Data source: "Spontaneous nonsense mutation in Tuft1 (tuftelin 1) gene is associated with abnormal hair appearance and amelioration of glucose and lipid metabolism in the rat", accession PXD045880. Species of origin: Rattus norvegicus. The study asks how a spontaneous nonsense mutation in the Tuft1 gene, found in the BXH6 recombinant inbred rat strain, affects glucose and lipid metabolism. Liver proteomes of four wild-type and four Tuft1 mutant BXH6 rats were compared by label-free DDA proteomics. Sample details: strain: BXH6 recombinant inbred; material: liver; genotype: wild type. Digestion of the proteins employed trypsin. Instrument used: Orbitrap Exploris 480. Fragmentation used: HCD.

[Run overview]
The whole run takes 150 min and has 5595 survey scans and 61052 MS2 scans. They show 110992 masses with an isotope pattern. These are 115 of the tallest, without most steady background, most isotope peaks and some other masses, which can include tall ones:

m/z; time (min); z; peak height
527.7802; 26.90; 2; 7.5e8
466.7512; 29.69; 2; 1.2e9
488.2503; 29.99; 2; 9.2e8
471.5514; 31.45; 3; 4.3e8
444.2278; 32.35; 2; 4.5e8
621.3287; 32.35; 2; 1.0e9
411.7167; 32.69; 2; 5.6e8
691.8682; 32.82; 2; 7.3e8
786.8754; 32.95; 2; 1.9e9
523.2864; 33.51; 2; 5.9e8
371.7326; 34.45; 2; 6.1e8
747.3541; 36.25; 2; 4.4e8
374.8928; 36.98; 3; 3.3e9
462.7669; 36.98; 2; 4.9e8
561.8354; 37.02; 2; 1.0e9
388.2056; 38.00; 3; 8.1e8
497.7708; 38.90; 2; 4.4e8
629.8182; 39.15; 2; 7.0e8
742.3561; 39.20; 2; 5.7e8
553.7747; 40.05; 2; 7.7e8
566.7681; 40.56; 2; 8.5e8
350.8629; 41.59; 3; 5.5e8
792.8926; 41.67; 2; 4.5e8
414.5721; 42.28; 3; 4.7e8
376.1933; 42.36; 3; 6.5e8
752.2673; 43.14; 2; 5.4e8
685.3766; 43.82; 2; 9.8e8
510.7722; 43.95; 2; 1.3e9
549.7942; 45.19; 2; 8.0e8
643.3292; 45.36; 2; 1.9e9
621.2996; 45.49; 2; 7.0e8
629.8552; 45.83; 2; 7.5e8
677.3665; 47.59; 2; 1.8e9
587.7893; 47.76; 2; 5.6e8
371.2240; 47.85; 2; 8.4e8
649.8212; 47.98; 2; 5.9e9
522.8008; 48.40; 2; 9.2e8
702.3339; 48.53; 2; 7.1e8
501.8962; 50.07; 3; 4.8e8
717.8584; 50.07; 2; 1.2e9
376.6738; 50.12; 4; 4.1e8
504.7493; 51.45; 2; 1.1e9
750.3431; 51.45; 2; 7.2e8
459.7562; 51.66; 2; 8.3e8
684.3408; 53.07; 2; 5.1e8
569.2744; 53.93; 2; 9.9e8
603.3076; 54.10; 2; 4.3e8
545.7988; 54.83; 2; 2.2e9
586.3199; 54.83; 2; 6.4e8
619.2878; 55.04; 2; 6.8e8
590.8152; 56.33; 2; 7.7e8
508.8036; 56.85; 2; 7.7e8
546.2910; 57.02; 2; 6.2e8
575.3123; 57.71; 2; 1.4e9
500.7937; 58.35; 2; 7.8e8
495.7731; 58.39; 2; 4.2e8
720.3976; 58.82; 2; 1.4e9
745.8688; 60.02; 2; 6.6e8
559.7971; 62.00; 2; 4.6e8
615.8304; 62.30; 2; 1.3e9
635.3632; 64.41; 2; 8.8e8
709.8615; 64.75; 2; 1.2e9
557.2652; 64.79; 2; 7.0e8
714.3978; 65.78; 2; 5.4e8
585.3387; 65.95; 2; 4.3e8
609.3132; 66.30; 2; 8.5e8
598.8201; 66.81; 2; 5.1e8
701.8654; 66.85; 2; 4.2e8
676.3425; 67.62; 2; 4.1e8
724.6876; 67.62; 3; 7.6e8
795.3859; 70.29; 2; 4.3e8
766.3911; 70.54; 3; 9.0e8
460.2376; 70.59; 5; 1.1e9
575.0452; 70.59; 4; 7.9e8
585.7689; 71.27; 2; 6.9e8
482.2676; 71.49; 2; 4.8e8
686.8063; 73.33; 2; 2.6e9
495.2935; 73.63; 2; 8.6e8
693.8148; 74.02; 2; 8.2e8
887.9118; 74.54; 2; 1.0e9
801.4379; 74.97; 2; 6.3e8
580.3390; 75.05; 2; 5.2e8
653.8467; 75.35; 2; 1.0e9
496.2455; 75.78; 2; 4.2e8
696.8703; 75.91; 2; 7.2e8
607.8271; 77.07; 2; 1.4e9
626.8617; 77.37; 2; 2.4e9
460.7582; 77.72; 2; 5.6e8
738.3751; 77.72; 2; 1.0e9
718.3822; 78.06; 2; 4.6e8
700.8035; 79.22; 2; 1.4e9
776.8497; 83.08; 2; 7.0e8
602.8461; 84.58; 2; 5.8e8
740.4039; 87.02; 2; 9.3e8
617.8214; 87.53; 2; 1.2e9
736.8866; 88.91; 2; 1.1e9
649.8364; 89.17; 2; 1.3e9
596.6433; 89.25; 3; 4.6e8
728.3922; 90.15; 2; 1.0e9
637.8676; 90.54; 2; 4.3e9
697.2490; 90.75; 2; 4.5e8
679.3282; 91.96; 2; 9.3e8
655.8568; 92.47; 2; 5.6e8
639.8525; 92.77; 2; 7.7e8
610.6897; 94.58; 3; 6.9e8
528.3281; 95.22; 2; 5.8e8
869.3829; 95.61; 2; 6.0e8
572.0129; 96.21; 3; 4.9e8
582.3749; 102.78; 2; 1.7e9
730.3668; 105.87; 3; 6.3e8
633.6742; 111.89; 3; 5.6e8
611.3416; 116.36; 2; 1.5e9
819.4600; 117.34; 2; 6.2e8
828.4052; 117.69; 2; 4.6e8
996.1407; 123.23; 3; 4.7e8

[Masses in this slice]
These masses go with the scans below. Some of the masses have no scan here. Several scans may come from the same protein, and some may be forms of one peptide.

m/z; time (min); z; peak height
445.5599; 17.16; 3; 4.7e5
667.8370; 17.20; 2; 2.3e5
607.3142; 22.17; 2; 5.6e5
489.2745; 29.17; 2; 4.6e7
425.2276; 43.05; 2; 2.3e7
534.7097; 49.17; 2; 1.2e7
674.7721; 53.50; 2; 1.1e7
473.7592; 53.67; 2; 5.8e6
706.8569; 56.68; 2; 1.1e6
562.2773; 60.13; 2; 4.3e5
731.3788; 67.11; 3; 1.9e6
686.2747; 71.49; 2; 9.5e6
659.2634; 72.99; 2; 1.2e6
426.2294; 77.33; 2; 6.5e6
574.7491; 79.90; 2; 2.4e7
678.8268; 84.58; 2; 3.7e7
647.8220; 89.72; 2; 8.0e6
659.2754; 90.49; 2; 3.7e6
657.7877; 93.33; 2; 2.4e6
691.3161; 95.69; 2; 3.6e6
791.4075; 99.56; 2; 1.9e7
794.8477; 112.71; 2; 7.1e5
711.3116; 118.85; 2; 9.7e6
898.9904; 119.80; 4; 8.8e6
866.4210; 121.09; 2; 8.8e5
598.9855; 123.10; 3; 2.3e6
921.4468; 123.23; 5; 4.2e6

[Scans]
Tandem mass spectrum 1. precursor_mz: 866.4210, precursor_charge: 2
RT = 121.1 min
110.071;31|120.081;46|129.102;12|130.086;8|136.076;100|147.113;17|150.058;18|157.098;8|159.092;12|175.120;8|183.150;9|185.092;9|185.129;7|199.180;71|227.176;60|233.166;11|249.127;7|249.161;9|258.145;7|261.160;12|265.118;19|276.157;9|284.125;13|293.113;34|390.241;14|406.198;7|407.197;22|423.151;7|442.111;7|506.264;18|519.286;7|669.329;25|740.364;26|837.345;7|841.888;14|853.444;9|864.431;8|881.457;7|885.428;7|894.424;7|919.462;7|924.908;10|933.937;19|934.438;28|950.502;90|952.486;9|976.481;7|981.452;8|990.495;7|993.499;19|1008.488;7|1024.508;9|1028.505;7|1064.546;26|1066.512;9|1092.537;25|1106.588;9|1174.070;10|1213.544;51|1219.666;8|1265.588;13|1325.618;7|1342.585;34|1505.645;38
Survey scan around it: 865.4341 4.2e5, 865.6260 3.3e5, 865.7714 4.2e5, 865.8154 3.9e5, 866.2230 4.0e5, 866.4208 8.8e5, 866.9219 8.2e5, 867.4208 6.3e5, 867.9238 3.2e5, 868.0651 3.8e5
Hits:
#1 LLYEC[+45.9877]NPIAYVMEK [90%]
Source protein: Fructose-1,6-bisphosphatase 1 (Fbp1, P19112)
Identified fragments:
136.076	Y immonium
950.502	y8
199.180	a2
227.176	b2
1213.544	y10
1505.645	y12
1342.585	y11
293.113	int(YE)
1064.546	y9
740.364	y6
669.329	y5
407.197	y3
265.118	int(YE-CO)
506.264	y4
147.113	y1
390.241	b3
129.102	y1-H2O
853.444	y7
276.157	y2
130.086	y1-NH3
185.129	int(IA)
519.286	b4
258.145	y2-H2O
406.198	int(LYE)
442.111	int(YEC[+45.9877])
1325.618	b11

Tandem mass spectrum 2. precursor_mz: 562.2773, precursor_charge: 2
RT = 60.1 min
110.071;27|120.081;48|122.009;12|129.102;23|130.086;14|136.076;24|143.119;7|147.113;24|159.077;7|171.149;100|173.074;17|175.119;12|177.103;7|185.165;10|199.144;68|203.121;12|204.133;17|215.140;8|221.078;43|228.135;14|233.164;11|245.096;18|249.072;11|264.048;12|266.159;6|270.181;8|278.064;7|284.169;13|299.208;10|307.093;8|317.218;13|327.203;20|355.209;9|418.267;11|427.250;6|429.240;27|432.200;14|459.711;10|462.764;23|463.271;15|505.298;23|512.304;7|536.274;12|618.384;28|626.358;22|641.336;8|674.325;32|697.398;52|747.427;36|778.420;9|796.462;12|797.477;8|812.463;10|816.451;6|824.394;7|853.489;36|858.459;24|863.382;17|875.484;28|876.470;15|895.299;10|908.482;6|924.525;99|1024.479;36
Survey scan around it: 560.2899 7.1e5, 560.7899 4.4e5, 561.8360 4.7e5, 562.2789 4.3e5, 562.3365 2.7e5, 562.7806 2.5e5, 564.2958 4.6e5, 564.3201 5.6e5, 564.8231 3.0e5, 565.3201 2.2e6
Hits:
#1 VC[+45.9877]QELSTLGK [99%]
Source protein: Vitamin D-binding protein (Gc, P04276)
Identified fragments:
221.078	a2
1024.479	y9
747.427	y7
875.484	y8
618.384	y6
429.240	y8-H2O++
147.113	y1
858.459	y8-NH3
129.102	y1-H2O
505.298	y5
204.133	y2
130.086	y1-NH3
317.218	y3
418.267	y4
249.072	b2
299.208	y3-H2O

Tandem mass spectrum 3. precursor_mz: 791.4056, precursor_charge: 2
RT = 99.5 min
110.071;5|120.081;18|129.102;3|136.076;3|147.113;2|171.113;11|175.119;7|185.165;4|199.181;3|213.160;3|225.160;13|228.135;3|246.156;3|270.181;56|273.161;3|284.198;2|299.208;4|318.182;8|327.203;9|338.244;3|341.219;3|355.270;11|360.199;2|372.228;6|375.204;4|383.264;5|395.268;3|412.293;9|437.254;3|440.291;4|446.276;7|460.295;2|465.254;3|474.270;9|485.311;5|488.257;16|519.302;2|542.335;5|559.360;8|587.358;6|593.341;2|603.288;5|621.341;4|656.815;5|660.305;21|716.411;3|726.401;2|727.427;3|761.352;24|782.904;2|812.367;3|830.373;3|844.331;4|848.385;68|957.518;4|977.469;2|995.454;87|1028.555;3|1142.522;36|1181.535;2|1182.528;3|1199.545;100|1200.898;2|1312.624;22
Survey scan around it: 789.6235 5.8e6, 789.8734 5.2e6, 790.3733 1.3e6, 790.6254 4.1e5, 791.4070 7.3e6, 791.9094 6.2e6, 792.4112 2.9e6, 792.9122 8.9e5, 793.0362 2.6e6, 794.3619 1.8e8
Hits:
#1 LGVLGFFSTGDQNAR [99%]
Source protein: Pyrethroid hydrolase Ces2a (Ces2a, Q8K3R0)
Identified fragments:
1199.545	y11
995.454	y9
848.385	y8
270.181	b3
1142.522	y10
761.352	y7
1312.624	y12
660.305	y6
120.081	F immonium
488.257	y4
355.270	a4
171.113	b2
327.203	int(GVLG)
412.293	a5
318.182	int(LGF)
559.360	a6
175.119	y1
587.358	b6
383.264	b4
656.815	y12++
603.288	y5
440.291	b5
185.165	int(VL-CO)
213.160	int(VL)
246.156	y2
716.411	b7-H2O
830.373	y8-H2O
1182.528	y11-H2O 13C
1181.535	y11-H2O
360.199	y3

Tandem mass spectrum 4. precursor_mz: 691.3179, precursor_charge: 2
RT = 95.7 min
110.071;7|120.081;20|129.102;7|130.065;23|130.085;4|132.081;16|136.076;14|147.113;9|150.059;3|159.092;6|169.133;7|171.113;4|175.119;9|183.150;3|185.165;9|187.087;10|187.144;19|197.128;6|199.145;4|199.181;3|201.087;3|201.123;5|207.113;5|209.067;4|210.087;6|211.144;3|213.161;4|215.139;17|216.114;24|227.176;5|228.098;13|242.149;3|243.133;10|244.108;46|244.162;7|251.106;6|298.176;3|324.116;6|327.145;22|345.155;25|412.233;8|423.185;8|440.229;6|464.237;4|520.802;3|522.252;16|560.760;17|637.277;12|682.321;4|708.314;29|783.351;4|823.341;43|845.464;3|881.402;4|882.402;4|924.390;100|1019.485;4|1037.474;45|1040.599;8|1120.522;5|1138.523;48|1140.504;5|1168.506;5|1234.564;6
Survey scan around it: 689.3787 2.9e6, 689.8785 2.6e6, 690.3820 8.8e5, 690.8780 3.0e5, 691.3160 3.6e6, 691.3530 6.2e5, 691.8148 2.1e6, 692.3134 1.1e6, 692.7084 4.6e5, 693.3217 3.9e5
Hits:
#1 GWTLTDADVVC[+45.9877]R [99%]
Source protein: Scavenger receptor cysteine-rich type 1 protein M130 (Cd163, A0A0G2JVY2)
Identified fragments:
924.390	y8
1138.523	y10
244.108	b2
1037.474	y9
823.341	y7
708.314	y6
345.155	b3
216.114	a2
327.145	b3-H2O
187.144	int(TL-CO)
215.139	int(TL)
560.760	y10-H2O++
522.252	y4
637.277	y5
175.119	y1
423.185	y3
324.116	y2
440.229	b4-H2O
159.092	W immonium
197.128	int(TL-H2O)
1120.522	y10-H2O
199.145	int(VV)

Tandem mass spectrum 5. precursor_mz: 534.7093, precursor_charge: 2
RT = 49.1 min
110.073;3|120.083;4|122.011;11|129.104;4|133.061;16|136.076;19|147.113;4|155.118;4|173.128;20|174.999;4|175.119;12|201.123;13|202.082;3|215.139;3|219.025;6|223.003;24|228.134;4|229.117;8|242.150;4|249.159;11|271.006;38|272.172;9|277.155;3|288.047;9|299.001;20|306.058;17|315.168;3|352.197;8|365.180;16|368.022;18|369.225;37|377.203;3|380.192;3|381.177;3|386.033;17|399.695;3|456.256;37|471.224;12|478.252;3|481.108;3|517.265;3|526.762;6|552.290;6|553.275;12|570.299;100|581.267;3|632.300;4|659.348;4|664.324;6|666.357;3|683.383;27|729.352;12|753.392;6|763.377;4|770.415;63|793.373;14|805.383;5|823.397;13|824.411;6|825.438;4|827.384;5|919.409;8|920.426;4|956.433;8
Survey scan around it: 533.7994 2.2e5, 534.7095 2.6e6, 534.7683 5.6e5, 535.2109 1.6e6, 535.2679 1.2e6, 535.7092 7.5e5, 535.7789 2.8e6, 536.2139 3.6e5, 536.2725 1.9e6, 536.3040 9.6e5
Hits:
#1 C[+45.9877]C[+45.9877]SINSPPR [99%]
Source protein: Vitamin D-binding protein (Gc, P04276)
Identified fragments:
570.299	y5
770.415	y7
271.006	a2
456.256	y4
369.225	y3
683.383	y6
173.128	int(SI-CO)
299.001	b2
368.022	b3-H2O
386.033	b3
201.123	int(SI)
175.119	y1
553.275	y5-NH3
122.011	a1
272.172	y2
352.197	y3-NH3
919.409	y8
753.392	y7-NH3
552.290	y5-H2O
228.134	int(IN)
481.108	b4-H2O
666.357	y6-NH3
315.168	int(SIN)
202.082	int(NS)

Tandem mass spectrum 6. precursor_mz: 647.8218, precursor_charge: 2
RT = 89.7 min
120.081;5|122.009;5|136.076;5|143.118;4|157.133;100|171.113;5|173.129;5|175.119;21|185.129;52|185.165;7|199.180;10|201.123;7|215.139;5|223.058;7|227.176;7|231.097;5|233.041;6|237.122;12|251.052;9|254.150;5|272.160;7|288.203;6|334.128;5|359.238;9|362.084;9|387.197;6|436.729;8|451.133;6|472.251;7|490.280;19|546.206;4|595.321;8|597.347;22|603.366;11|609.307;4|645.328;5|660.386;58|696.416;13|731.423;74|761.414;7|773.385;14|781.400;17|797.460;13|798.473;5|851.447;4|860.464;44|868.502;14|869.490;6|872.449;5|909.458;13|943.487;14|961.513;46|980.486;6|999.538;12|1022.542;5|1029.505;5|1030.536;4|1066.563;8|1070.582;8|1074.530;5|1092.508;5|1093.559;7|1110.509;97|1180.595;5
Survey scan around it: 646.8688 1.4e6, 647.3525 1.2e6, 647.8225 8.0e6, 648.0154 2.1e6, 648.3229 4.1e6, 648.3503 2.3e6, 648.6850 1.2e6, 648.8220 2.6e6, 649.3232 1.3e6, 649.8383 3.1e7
Hits:
#1 AIC[+45.9877]TEAGLMALR [99%]
Source protein: 26S proteasome regulatory subunit 4 (Psmc1, P62193)
Identified fragments:
157.133	a2
1110.509	y10
731.423	y7
660.386	y6
185.129	b2
961.513	y9
860.464	y8
175.119	y1
490.280	y4
603.366	y5
359.238	y3
251.052	int(C[+45.9877]T)
472.251	y9-H2O++
223.058	int(C[+45.9877]T-CO)
233.041	int(C[+45.9877]T-H2O)
451.133	int(C[+45.9877]TEA)
288.203	y2
334.128	b3
231.097	int(TE)
1092.508	y10-H2O
171.113	int(GL)
546.206	b5-H2O
143.118	int(GL-CO)

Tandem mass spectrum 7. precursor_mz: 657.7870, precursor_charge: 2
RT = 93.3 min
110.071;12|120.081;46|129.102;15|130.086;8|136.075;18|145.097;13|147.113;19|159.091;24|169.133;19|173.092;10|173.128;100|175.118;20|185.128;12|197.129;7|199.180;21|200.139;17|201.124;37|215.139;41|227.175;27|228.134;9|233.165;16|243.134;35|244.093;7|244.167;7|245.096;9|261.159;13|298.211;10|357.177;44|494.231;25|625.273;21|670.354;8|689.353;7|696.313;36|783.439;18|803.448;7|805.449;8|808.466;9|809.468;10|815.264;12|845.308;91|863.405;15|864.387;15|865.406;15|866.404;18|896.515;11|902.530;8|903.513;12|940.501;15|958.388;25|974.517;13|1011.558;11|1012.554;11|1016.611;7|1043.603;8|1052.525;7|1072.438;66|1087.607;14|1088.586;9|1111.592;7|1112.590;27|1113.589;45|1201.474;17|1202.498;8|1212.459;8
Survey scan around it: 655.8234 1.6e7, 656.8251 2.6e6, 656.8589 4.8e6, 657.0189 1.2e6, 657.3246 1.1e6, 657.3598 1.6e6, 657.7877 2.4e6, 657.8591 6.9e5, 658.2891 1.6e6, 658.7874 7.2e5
Hits:
#1 IENLC[+45.9877]AMGFDR [99%]
Source protein: Ubiquitin-conjugating enzyme E2 K (Ube2k, A0A8I6A356)
Identified fragments:
845.308	y7
1072.438	y9
120.081	F immonium
357.177	b3
215.139	a2
696.313	y6
243.134	b2
494.231	y4
958.388	y8
625.273	y5
175.118	y1
1201.474	y10

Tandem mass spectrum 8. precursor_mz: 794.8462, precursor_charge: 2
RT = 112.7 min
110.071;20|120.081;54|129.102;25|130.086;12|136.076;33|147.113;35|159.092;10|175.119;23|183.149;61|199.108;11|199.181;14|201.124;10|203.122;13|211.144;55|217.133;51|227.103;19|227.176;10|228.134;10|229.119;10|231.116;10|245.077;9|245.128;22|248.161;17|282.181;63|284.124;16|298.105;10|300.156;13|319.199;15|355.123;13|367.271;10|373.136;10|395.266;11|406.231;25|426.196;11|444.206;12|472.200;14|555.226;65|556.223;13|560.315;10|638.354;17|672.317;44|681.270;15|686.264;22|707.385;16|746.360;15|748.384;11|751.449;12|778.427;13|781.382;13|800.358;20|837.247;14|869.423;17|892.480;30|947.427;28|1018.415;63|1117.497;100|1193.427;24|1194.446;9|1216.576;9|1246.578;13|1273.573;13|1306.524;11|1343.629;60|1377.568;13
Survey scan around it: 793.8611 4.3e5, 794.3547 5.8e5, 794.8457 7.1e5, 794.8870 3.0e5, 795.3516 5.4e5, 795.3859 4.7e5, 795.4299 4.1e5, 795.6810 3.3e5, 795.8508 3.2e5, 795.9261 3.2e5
Hits:
#1 EDAGVVC[+45.9877]SEFMSLR [99%]
Source protein: Scavenger receptor cysteine-rich type 1 protein M130 (Cd163, A0A0G2JVY2)
Identified fragments:
1117.497	y9
1018.415	y8
120.081	F immonium
175.119	y1
869.423	y7
472.200	b5
355.123	b4-H2O
1273.573	y11
298.105	b3-H2O
373.136	b4
228.134	int(AGV)
245.077	b2

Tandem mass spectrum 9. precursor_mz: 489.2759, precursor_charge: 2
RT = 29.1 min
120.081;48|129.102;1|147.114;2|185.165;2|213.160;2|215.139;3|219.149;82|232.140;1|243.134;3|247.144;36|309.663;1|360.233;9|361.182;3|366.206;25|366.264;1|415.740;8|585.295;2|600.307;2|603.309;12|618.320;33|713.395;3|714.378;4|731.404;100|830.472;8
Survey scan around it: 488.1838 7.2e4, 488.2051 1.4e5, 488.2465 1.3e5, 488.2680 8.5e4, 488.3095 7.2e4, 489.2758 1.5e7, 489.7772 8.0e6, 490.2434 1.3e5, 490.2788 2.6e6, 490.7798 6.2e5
Hits:
#1 FVLEEGRK [99%]
Source protein: Fructose-1,6-bisphosphatase 1 (Fbp1, P19112)
Identified fragments:
731.404	y6
219.149	a2
120.081	F immonium
247.144	b2
366.206	y6++
830.472	y7
415.740	y7++
714.378	y6-NH3
243.134	int(LE)
215.139	int(LE-CO)
713.395	y6-H2O
600.307	b5-H2O
185.165	int(VL-CO)
147.114	y1
213.160	int(VL)
309.663	y5++
129.102	y1-H2O

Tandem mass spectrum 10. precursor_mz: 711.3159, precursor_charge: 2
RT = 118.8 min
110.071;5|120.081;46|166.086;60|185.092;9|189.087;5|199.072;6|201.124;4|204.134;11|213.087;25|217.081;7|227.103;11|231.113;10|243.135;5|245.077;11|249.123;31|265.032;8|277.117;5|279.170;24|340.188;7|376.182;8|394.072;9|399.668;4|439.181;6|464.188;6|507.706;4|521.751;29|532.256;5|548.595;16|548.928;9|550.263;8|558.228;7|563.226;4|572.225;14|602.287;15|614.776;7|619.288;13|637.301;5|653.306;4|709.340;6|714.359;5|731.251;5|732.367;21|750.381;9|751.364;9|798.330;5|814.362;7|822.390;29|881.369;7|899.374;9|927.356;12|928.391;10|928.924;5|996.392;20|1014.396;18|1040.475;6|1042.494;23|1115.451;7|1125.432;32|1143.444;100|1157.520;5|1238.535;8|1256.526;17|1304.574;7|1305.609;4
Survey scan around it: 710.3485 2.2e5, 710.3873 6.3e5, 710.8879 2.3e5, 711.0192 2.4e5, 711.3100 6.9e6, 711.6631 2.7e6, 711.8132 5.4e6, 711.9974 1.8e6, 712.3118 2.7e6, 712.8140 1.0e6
Hits:
#1 ESPVHSIC[+45.9877]DELF [90%]
Source protein: Fructose-1,6-bisphosphatase 1 (Fbp1, P19112)
Identified fragments:
1143.444	b10
166.086	y1
120.081	F immonium
1125.432	b10-H2O
279.170	y2
732.367	b7-H2O
996.392	b9-H2O
1014.396	b9
1256.526	b11
572.225	b10++
619.288	b6-H2O
245.077	int(DE)
185.092	int(SP)
899.374	b8
750.381	b7
394.072	int(C[+45.9877]DE)
550.263	b5
265.032	int(C[+45.9877]D)
217.081	b2
881.369	b8-H2O
1115.451	a10
199.072	b2-H2O
637.301	b6
532.256	b5-H2O
110.071	H immonium
189.087	a2
243.135	int(EL)
201.124	int(SI)
507.706	b9++
563.226	b10-H2O++

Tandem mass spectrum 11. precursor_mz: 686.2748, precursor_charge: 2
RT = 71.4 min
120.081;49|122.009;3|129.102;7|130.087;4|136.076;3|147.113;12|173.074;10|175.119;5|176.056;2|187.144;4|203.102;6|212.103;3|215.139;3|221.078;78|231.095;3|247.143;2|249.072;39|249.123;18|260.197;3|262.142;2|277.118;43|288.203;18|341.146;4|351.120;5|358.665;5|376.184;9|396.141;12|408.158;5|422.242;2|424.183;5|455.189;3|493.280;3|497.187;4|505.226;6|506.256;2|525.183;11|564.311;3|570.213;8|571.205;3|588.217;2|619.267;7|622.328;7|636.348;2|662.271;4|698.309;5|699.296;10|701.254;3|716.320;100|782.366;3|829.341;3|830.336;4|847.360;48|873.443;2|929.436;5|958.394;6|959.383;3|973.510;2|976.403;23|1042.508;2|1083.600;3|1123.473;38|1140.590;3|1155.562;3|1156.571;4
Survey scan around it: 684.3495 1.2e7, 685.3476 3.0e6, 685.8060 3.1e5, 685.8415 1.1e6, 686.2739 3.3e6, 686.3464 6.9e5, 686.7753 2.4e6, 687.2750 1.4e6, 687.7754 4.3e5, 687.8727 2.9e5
Hits:
#1 C[+45.9877]VFEMPNENDK [99%]
Source protein: Vesicle-associated membrane protein-associated protein A (Vapa, Q9Z270)
Identified fragments:
716.320	y6
221.078	a2
120.081	F immonium
847.360	y7
277.118	int(FE)
249.072	b2
1123.473	y9
976.403	y8
249.123	int(FE-CO)
396.141	b3
147.113	y1
525.183	b4
699.296	y6-NH3
376.184	y3
570.213	int(PNEND)
619.267	y5
129.102	y1-H2O
958.394	y8-H2O
505.226	y4
424.183	y7++
358.665	y6++
408.158	int(FEM)
698.309	y6-H2O
830.336	y7-NH3
497.187	a4
130.087	y1-NH3
341.146	int(PNE)
455.189	int(PNEN)
959.383	y8-NH3
212.103	int(PN)
122.009	a1
262.142	y2
247.143	int(VF)

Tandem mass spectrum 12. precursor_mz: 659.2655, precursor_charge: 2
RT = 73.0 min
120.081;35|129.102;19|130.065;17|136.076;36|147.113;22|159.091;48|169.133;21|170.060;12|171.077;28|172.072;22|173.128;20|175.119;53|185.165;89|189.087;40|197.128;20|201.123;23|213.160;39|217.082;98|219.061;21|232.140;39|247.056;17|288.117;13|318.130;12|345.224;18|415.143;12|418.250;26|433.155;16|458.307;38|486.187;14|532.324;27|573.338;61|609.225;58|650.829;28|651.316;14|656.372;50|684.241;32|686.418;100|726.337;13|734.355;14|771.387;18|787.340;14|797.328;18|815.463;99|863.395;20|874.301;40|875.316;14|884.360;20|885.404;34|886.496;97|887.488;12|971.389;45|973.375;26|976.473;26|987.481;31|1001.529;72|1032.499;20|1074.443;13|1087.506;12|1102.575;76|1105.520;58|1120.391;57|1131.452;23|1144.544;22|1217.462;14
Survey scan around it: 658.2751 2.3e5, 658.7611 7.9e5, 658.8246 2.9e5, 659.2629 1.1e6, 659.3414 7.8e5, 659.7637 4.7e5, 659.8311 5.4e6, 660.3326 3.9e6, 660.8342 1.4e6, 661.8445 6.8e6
Hits:
#1 WGTVC[+45.9877]DDNFSK [90%]
#2 VPC[+45.9877]SSLC[+45.9877]ADSSR at M+1 [5%]
Source protein: Scavenger receptor cysteine-rich type 1 protein M130 (Cd163, A0A0G2JVY2)
Identified fragments (first sequence):
159.091	W immonium
874.301	y7
120.081	F immonium
973.375	y8
1131.452	y10
147.113	y1
129.102	y1-H2O
1074.443	y9
Further peaks fit a co-eluting peptide: TDTDAELDLIGR [z=2] - y1 175.119, b2 217.082, y2 232.140, b3 318.130, y3 345.224, b4 433.155, y4 458.307, y5 573.338, y6 686.418, y7 815.463, y8 886.496, y9 1001.529, y10 1102.575, b11 1144.544

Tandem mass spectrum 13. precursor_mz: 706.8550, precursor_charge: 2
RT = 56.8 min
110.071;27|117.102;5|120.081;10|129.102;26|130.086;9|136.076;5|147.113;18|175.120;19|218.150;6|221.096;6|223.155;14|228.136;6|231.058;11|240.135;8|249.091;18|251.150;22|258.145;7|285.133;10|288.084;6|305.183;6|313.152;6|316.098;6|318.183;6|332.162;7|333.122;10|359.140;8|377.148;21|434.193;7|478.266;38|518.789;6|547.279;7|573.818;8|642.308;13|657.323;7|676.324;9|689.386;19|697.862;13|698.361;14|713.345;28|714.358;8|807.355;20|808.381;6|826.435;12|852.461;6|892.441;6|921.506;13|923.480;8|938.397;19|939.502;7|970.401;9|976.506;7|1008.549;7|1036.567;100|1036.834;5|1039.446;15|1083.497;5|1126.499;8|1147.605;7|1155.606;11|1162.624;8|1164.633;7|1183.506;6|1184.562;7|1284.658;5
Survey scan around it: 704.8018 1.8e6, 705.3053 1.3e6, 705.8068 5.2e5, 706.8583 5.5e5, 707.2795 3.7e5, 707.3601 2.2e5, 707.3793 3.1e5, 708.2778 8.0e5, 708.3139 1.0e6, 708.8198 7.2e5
Hits:
#1 M[+15.9949]TQPLIASYSASK [90%]
Source protein: 11-beta-hydroxysteroid dehydrogenase 1 (Hsd11b1, P16232)
Identified fragments:
1036.567	y10
713.345	y7
129.102	y1-H2O
377.148	b3
147.113	y1
249.091	b2
698.361	parent-H2O++ 13C
642.308	y6
697.862	parent-H2O++
921.506	y9-H2O
826.435	y8
130.086	y1-NH3
573.818	y11-H2O++
359.140	b3-H2O
1164.633	y11
1147.605	y11-NH3
939.502	y9
313.152	b3-CH4SO
305.183	y3
221.096	a2
518.789	y10++
136.076	Y immonium

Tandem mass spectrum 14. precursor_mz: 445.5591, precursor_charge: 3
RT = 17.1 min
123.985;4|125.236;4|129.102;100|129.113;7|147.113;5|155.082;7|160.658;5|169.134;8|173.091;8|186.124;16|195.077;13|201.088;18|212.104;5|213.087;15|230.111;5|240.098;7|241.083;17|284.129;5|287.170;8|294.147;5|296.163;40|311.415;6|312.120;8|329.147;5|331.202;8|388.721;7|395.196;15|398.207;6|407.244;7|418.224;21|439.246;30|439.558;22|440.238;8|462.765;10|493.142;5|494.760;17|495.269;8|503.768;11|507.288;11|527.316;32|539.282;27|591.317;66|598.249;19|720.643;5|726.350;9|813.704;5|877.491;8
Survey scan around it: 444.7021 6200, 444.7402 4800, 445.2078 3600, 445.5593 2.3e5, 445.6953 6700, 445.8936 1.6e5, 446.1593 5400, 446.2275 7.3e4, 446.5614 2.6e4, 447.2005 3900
Hits:
#1 QEAETGKPVTM[+15.9949]K [99%]
Source protein: Cytochrome P450 3A2 (Cyp3a2, P05183) (or a close relative)
Identified fragments:
129.102	y1-H2O
591.317	y5
296.163	y5++
527.316	y5-CH4SO
439.246	y8++
539.282	y10++
439.558	parent-H2O+++
598.249	b6-H2O
201.088	int(EA)
241.083	b2-NH3
494.760	y9-H2O++
186.124	int(GK)
395.196	y3
507.288	y10-CH4SO++
503.768	y9++
726.350	b7-H2O
312.120	b3-NH3
287.170	int(TGK)
877.491	y8
173.091	int(EA-CO)
407.244	y8-CH4SO++
240.098	b2-H2O
388.721	y7++
147.113	y1
294.147	y2
329.147	b3
230.111	a2

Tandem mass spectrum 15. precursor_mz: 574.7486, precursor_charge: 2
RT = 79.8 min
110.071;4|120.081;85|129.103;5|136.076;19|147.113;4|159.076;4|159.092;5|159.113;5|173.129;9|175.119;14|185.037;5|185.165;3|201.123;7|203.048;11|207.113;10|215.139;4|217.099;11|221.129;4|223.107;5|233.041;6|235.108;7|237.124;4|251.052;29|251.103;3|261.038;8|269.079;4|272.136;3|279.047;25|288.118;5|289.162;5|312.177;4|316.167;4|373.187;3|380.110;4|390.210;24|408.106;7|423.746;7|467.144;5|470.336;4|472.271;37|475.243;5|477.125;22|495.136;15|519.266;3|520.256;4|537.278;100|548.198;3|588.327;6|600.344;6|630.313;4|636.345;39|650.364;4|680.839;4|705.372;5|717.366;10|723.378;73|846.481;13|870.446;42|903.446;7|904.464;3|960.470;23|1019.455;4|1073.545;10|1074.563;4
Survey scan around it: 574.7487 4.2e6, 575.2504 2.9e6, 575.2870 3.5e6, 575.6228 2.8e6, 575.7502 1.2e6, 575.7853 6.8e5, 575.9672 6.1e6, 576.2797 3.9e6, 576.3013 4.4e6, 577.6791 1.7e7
Hits:
#1 EC[+45.9877]FSVFTNR [99%]
Source protein: Cytochrome P450 3A2 (Cyp3a2, P05183) (or a close relative)
Identified fragments:
537.278	y4
120.081	F immonium
723.378	y6
870.446	y7
636.345	y5
251.052	a2
279.047	b2
390.210	y3
495.136	b4-H2O
175.119	y1
217.099	int(FS-H2O)
207.113	int(FS-CO)
261.038	b2-H2O
235.108	int(FS)
408.106	b3-H2O
289.162	y2
705.372	y6-H2O
520.256	y4-NH3
272.136	y2-NH3
373.187	y3-NH3
519.266	y4-H2O

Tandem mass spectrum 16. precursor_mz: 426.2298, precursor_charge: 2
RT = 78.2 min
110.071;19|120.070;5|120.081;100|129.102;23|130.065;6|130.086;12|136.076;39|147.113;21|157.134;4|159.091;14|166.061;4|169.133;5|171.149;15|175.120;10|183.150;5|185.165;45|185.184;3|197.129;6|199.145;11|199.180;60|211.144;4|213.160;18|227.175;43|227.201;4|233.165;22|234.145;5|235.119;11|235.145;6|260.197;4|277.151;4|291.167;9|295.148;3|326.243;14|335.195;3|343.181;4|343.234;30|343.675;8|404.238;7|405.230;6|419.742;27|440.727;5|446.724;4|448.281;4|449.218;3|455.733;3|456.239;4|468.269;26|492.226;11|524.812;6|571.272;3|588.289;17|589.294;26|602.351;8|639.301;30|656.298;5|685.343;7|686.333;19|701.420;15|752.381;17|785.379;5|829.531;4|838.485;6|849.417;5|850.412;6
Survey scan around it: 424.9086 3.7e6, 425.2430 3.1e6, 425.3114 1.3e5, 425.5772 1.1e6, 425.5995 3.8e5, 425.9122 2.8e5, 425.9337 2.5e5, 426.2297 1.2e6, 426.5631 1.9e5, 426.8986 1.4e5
Hits:
#1 VLFC[+45.9877]PVK [98%]
Source protein: SUMO-activating enzyme subunit 1 (Sae1, Q6AXQ0)
Identified fragments:
120.081	F immonium
185.165	a2
343.234	y3
639.301	y5
129.102	y1-H2O
147.113	y1
213.160	b2
752.381	y6
130.086	y1-NH3
492.226	y4

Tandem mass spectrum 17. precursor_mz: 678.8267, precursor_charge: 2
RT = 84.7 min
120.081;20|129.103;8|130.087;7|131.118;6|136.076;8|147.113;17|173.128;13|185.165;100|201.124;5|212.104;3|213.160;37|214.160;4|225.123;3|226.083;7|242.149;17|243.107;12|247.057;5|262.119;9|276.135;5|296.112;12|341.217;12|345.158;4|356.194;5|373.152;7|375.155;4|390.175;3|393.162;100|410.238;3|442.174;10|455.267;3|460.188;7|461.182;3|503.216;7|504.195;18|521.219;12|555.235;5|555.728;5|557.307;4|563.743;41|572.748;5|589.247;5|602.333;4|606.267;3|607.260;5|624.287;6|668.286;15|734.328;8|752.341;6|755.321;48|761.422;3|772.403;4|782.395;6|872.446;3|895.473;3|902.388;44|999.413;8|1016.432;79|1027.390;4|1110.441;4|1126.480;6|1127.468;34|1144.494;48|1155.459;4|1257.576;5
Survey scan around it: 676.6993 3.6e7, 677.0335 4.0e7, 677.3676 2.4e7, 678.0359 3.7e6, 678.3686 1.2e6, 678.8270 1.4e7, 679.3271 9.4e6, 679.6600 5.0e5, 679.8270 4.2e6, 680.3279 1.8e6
Hits:
#1 VLQNFSFQPC[+45.9877]K [99%]
Source protein: Cytochrome P450 3A2 (Cyp3a2, P05183) (or a close relative)
Identified fragments:
185.165	a2
393.162	y3
1016.432	y8
1144.494	y9
755.321	y6
902.388	y7
563.743	y9-H2O++
213.160	b2
1127.468	y9-NH3
120.081	F immonium
504.195	y4-NH3
147.113	y1
242.149	int(LQ)
668.286	y5
296.112	y2
521.219	y4
243.107	int(QN)
341.217	b3
262.119	int(NF)
129.103	y1-H2O
999.413	y8-NH3
130.087	y1-NH3
1126.480	y9-H2O
356.194	int(LQN)
276.135	int(FQ)
572.748	y9++
1257.576	y10
247.057	int(PC[+45.9877])
602.333	b5
390.175	int(QNF)

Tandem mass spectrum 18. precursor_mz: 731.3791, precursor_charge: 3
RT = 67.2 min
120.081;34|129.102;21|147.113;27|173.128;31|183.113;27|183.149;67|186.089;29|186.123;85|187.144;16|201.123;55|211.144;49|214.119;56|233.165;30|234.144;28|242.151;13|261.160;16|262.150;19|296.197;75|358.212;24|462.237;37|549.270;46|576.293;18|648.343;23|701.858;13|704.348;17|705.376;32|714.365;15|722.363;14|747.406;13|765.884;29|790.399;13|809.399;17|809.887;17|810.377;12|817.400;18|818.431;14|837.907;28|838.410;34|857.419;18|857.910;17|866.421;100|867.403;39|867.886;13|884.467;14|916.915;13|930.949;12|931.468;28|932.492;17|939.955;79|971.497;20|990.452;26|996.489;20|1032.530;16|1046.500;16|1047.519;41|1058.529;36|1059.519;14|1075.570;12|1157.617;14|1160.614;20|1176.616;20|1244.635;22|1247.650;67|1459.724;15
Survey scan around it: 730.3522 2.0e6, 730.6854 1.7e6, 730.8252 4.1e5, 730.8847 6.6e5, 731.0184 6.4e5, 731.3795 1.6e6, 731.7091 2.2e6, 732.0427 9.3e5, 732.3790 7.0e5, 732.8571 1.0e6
Hits:
#1 VTIFGGSAGGTSVSSHVVSPMSK [90%]
Source protein: Pyrethroid hydrolase Ces2a (Ces2a, Q8K3R0)
Identified fragments:
866.421	y19++
939.955	y20++
296.197	b3-H2O
201.123	b2
549.270	y5
462.237	y4
1058.529	y10
838.410	y18++ 13C
120.081	F immonium
173.128	a2
233.165	int(IF-CO)
186.089	int(AGG)
765.884	y16++
837.907	y18++
234.144	y2
147.113	y1
183.113	b2-H2O
648.343	y6
1244.635	y12
129.102	y1-H2O
996.489	y21++
971.497	y9
857.419	y19-H2O++
809.399	y17++
857.910	y19-NH3++
261.160	int(IF)
1459.724	y15
884.467	y8
701.858	y14++
747.406	y7
930.949	y20-H2O++

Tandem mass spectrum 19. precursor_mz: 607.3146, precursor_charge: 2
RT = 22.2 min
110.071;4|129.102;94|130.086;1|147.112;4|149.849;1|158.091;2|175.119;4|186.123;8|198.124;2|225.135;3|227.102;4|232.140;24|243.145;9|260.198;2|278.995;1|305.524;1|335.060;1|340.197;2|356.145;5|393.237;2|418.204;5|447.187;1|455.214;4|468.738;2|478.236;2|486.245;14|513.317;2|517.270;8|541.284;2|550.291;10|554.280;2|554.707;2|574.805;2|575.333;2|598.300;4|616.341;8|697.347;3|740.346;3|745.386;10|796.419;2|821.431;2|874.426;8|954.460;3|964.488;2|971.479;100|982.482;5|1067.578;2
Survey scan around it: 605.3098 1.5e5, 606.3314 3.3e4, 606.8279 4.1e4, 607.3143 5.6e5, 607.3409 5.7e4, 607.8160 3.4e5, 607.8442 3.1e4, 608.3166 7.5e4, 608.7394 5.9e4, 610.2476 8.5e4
Hits:
#1 GGKPEEVVADGR [99%]
Source protein: Collagen alpha-1(XIV) chain (Col14a1, A6HRH1)
Identified fragments:
971.479	y9
232.140	y2
486.245	y9++
745.386	y7
550.291	y10++
243.145	b3
517.270	y5
874.426	y8
616.341	y6
186.123	int(GK)
982.482	b10
356.145	int(PEE)
418.204	y4
598.300	parent-H2O++
175.119	y1
455.214	int(PEEV)
227.102	int(PE)
954.460	y9-NH3
225.135	b3-H2O
697.347	b7
340.197	b4
796.419	b8
541.284	y10-H2O++
158.091	y1-NH3
554.280	int(PEEVV)

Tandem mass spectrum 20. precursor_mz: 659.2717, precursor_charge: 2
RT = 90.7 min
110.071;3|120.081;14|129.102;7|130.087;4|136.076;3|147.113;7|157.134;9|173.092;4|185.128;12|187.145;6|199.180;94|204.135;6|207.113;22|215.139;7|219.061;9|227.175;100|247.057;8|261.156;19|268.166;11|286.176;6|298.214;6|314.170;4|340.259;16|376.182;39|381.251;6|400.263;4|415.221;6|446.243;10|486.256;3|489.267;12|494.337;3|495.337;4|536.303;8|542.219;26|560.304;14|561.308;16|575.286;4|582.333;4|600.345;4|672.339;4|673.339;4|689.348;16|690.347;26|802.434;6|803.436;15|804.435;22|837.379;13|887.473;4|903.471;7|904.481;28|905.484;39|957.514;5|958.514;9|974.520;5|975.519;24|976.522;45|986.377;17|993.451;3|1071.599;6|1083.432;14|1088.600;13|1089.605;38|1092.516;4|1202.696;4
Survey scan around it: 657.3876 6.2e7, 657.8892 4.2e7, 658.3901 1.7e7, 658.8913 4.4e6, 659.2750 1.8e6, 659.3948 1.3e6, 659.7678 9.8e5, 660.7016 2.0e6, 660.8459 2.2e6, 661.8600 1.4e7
Hits:
#1 SFPC[+45.9877]FDEPAMK [90%]
Source protein: Aminopeptidase N (Anpep, P15684)
Identified fragments:
542.219	y9++
207.113	a2
986.377	y8
120.081	F immonium
1083.432	y9
837.379	y7
446.243	y4
147.113	y1
129.102	y1-H2O
130.087	y1-NH3
575.286	y5

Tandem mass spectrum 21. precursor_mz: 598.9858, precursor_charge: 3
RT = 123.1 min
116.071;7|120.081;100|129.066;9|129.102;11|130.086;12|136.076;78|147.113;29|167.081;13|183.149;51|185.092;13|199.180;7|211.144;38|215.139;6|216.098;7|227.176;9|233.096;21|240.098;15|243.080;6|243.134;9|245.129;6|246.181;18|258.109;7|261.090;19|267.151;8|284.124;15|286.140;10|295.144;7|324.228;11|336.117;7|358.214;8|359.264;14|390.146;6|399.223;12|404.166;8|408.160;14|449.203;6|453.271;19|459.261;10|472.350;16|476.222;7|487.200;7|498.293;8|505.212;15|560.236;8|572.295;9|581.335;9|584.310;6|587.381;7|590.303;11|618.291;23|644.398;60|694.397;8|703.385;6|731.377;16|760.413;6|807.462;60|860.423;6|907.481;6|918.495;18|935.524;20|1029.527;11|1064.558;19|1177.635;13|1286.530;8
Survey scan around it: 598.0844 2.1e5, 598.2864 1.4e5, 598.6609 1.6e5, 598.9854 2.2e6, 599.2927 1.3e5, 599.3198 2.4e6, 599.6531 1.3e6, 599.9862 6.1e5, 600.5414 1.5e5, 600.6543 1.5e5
Hits:
#1 EMFPIIEQYGDILVK [99%]
Source protein: Cytochrome P450 3A2 (Cyp3a2, P05183) (or a close relative)
Identified fragments:
120.081	F immonium
136.076	Y immonium
644.398	y6
807.462	y7
183.149	int(PI-CO)
211.144	int(PI)
147.113	y1
618.291	b5
233.096	a2
935.524	y8
1064.558	y9
261.090	b2
453.271	int(PIIE)
246.181	y2
918.495	y8-NH3
731.377	b6
472.350	y4
240.098	int(EQ-H2O)
505.212	b4
408.160	b3
359.264	y3
1177.635	y10
399.223	int(GDIL)
130.086	y1-NH3
590.303	a5
129.102	y1-H2O
324.228	int(PII)
459.261	y8-H2O++
286.140	int(GDI)
243.134	int(IE)
227.176	int(II)
358.214	int(FPI)
694.397	y12++
487.200	b4-H2O
587.381	y5
199.180	int(II-CO)
258.109	int(EQ)
336.117	int(YGD)
390.146	b3-H2O
449.203	int(YGDI)
245.129	int(FP)
243.080	b2-H2O
215.139	int(IE-CO)
703.385	a6
860.423	b7

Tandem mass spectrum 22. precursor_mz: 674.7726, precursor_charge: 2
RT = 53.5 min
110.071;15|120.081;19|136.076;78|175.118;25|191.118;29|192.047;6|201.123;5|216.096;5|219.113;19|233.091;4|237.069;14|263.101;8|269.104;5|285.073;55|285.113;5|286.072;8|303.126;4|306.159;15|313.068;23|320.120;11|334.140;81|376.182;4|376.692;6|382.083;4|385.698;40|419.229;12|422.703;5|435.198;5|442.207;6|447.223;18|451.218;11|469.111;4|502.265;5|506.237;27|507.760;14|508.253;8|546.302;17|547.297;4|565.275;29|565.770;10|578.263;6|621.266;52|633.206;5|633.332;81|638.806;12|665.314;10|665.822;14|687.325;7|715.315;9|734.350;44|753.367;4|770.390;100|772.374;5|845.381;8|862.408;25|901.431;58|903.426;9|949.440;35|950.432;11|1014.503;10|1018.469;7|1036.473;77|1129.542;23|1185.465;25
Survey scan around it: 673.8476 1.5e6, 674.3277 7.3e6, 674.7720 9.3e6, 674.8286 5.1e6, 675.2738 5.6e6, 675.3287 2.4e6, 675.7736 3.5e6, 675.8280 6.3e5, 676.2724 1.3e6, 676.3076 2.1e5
Hits:
#1 YC[+45.9877]SSQIDAEMR [99%]
Source protein: Vitamin D-binding protein (Gc, P04276)
Identified fragments:
136.076	Y immonium
1036.473	y9
285.073	a2
621.266	y5
734.350	y6
949.440	y8
506.237	y4
862.408	y7
175.118	y1
1185.465	y10
313.068	b2
306.159	y2
845.381	y7-NH3
1018.469	y9-H2O
435.198	y3
422.703	y7-H2O++
382.083	b3-H2O
Further peaks fit a co-eluting peptide: AFDLMHSGNSIR [z=2] - b2 219.113, b3 334.140, b4 447.223, y5 546.302, b5 578.263, y6 633.332, y7 770.390, y8 901.431, y10 1129.542

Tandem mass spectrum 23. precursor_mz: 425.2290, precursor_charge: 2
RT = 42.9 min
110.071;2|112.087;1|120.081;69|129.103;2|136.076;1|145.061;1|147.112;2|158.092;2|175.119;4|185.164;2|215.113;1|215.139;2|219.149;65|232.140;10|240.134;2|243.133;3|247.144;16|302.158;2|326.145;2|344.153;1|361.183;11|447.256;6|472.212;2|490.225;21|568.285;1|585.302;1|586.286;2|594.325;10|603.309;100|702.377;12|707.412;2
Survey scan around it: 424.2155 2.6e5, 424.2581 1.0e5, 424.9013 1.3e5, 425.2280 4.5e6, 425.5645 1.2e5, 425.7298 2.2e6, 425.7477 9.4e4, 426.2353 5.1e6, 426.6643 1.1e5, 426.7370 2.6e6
Relative to scan 9, the neutral mass is about 128.09 Da lighter. The peaks in common include scan 9's b2. Shifted by that mass, divided by the ion's charge: that scan's y6 to 603.309 (y5 here), y6++ to 302.158 (y5++ here), y7 to 702.377 (y6 here).
Hits:
#1 FVLEEGR [99%]
Source protein: Fructose-1,6-bisphosphatase 1 (Fbp1, P19112)
Identified fragments:
603.309	y5
120.081	F immonium
219.149	a2
490.225	y4
247.144	b2
702.377	y6
361.183	y3
232.140	y2
175.119	y1
243.133	int(LE)
158.092	y1-NH3
215.139	int(LE-CO)
472.212	y4-H2O
302.158	y5++
586.286	y5-NH3
344.153	y3-NH3
215.113	y2-NH3
112.087	R-NH3 immonium
585.302	y5-H2O

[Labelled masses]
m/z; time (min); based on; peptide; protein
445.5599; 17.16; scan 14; QEAETGKPVTM[+15.9949]K; Cyp3a2 (or a close relative)
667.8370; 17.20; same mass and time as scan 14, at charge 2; QEAETGKPVTM[+15.9949]K; Cyp3a2 (or a close relative)
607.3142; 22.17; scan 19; GGKPEEVVADGR; Col14a1
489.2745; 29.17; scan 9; FVLEEGRK; Fbp1
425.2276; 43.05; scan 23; FVLEEGR; Fbp1
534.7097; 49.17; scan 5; C[+45.9877]C[+45.9877]SINSPPR; Gc
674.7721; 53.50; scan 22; YC[+45.9877]SSQIDAEMR; Gc
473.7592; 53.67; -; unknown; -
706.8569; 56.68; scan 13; M[+15.9949]TQPLIASYSASK; Hsd11b1
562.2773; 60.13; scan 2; VC[+45.9877]QELSTLGK; Gc
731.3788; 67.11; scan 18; VTIFGGSAGGTSVSSHVVSPMSK; Ces2a
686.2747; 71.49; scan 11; C[+45.9877]VFEMPNENDK; Vapa
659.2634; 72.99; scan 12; WGTVC[+45.9877]DDNFSK; Cd163
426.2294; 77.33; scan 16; VLFC[+45.9877]PVK; Sae1
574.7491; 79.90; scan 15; EC[+45.9877]FSVFTNR; Cyp3a2 (or a close relative)
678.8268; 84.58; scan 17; VLQNFSFQPC[+45.9877]K; Cyp3a2 (or a close relative)
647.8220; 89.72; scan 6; AIC[+45.9877]TEAGLMALR; Psmc1
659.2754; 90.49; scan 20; SFPC[+45.9877]FDEPAMK; Anpep
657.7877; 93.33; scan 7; IENLC[+45.9877]AMGFDR; Ube2k
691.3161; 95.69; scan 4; GWTLTDADVVC[+45.9877]R; Cd163
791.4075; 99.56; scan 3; LGVLGFFSTGDQNAR; Ces2a
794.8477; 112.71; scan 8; EDAGVVC[+45.9877]SEFMSLR; Cd163
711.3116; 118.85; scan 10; ESPVHSIC[+45.9877]DELF; Fbp1
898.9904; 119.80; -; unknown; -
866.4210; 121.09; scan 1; LLYEC[+45.9877]NPIAYVMEK; Fbp1
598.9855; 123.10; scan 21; EMFPIIEQYGDILVK; Cyp3a2 (or a close relative)
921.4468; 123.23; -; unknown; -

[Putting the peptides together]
- Scans 1, 9, 10 and 23: 4 peptides of Fructose-1,6-bisphosphatase 1 (Fbp1, P19112). These scans cover residues 17-24, 278-291 and 352-363 of its 363 residues.
- Scans 2, 5 and 22: 3 peptides of Vitamin D-binding protein (Gc, P04276). These scans cover residues 28-37 and 452-471 of its 476 residues.
- Scans 3 and 18: 2 peptides of Pyrethroid hydrolase Ces2a (Ces2a, Q8K3R0). These scans cover residues 178-192 and 221-243 of its 558 residues.
- Scans 4, 8 and 12: 3 peptides of Scavenger receptor cysteine-rich type 1 protein M130 (Cd163, A0A0G2JVY2). These scans cover residues 179-189, 400-411 and 814-827 of its 1151 residues.
- Scans 14, 15, 17 and 21: 4 peptides of Cytochrome P450 3A2 (Cyp3a2, P05183). These scans cover residues 97-105, 144-158, 162-173 and 460-470 of its 504 residues. Each could also come from a close relative.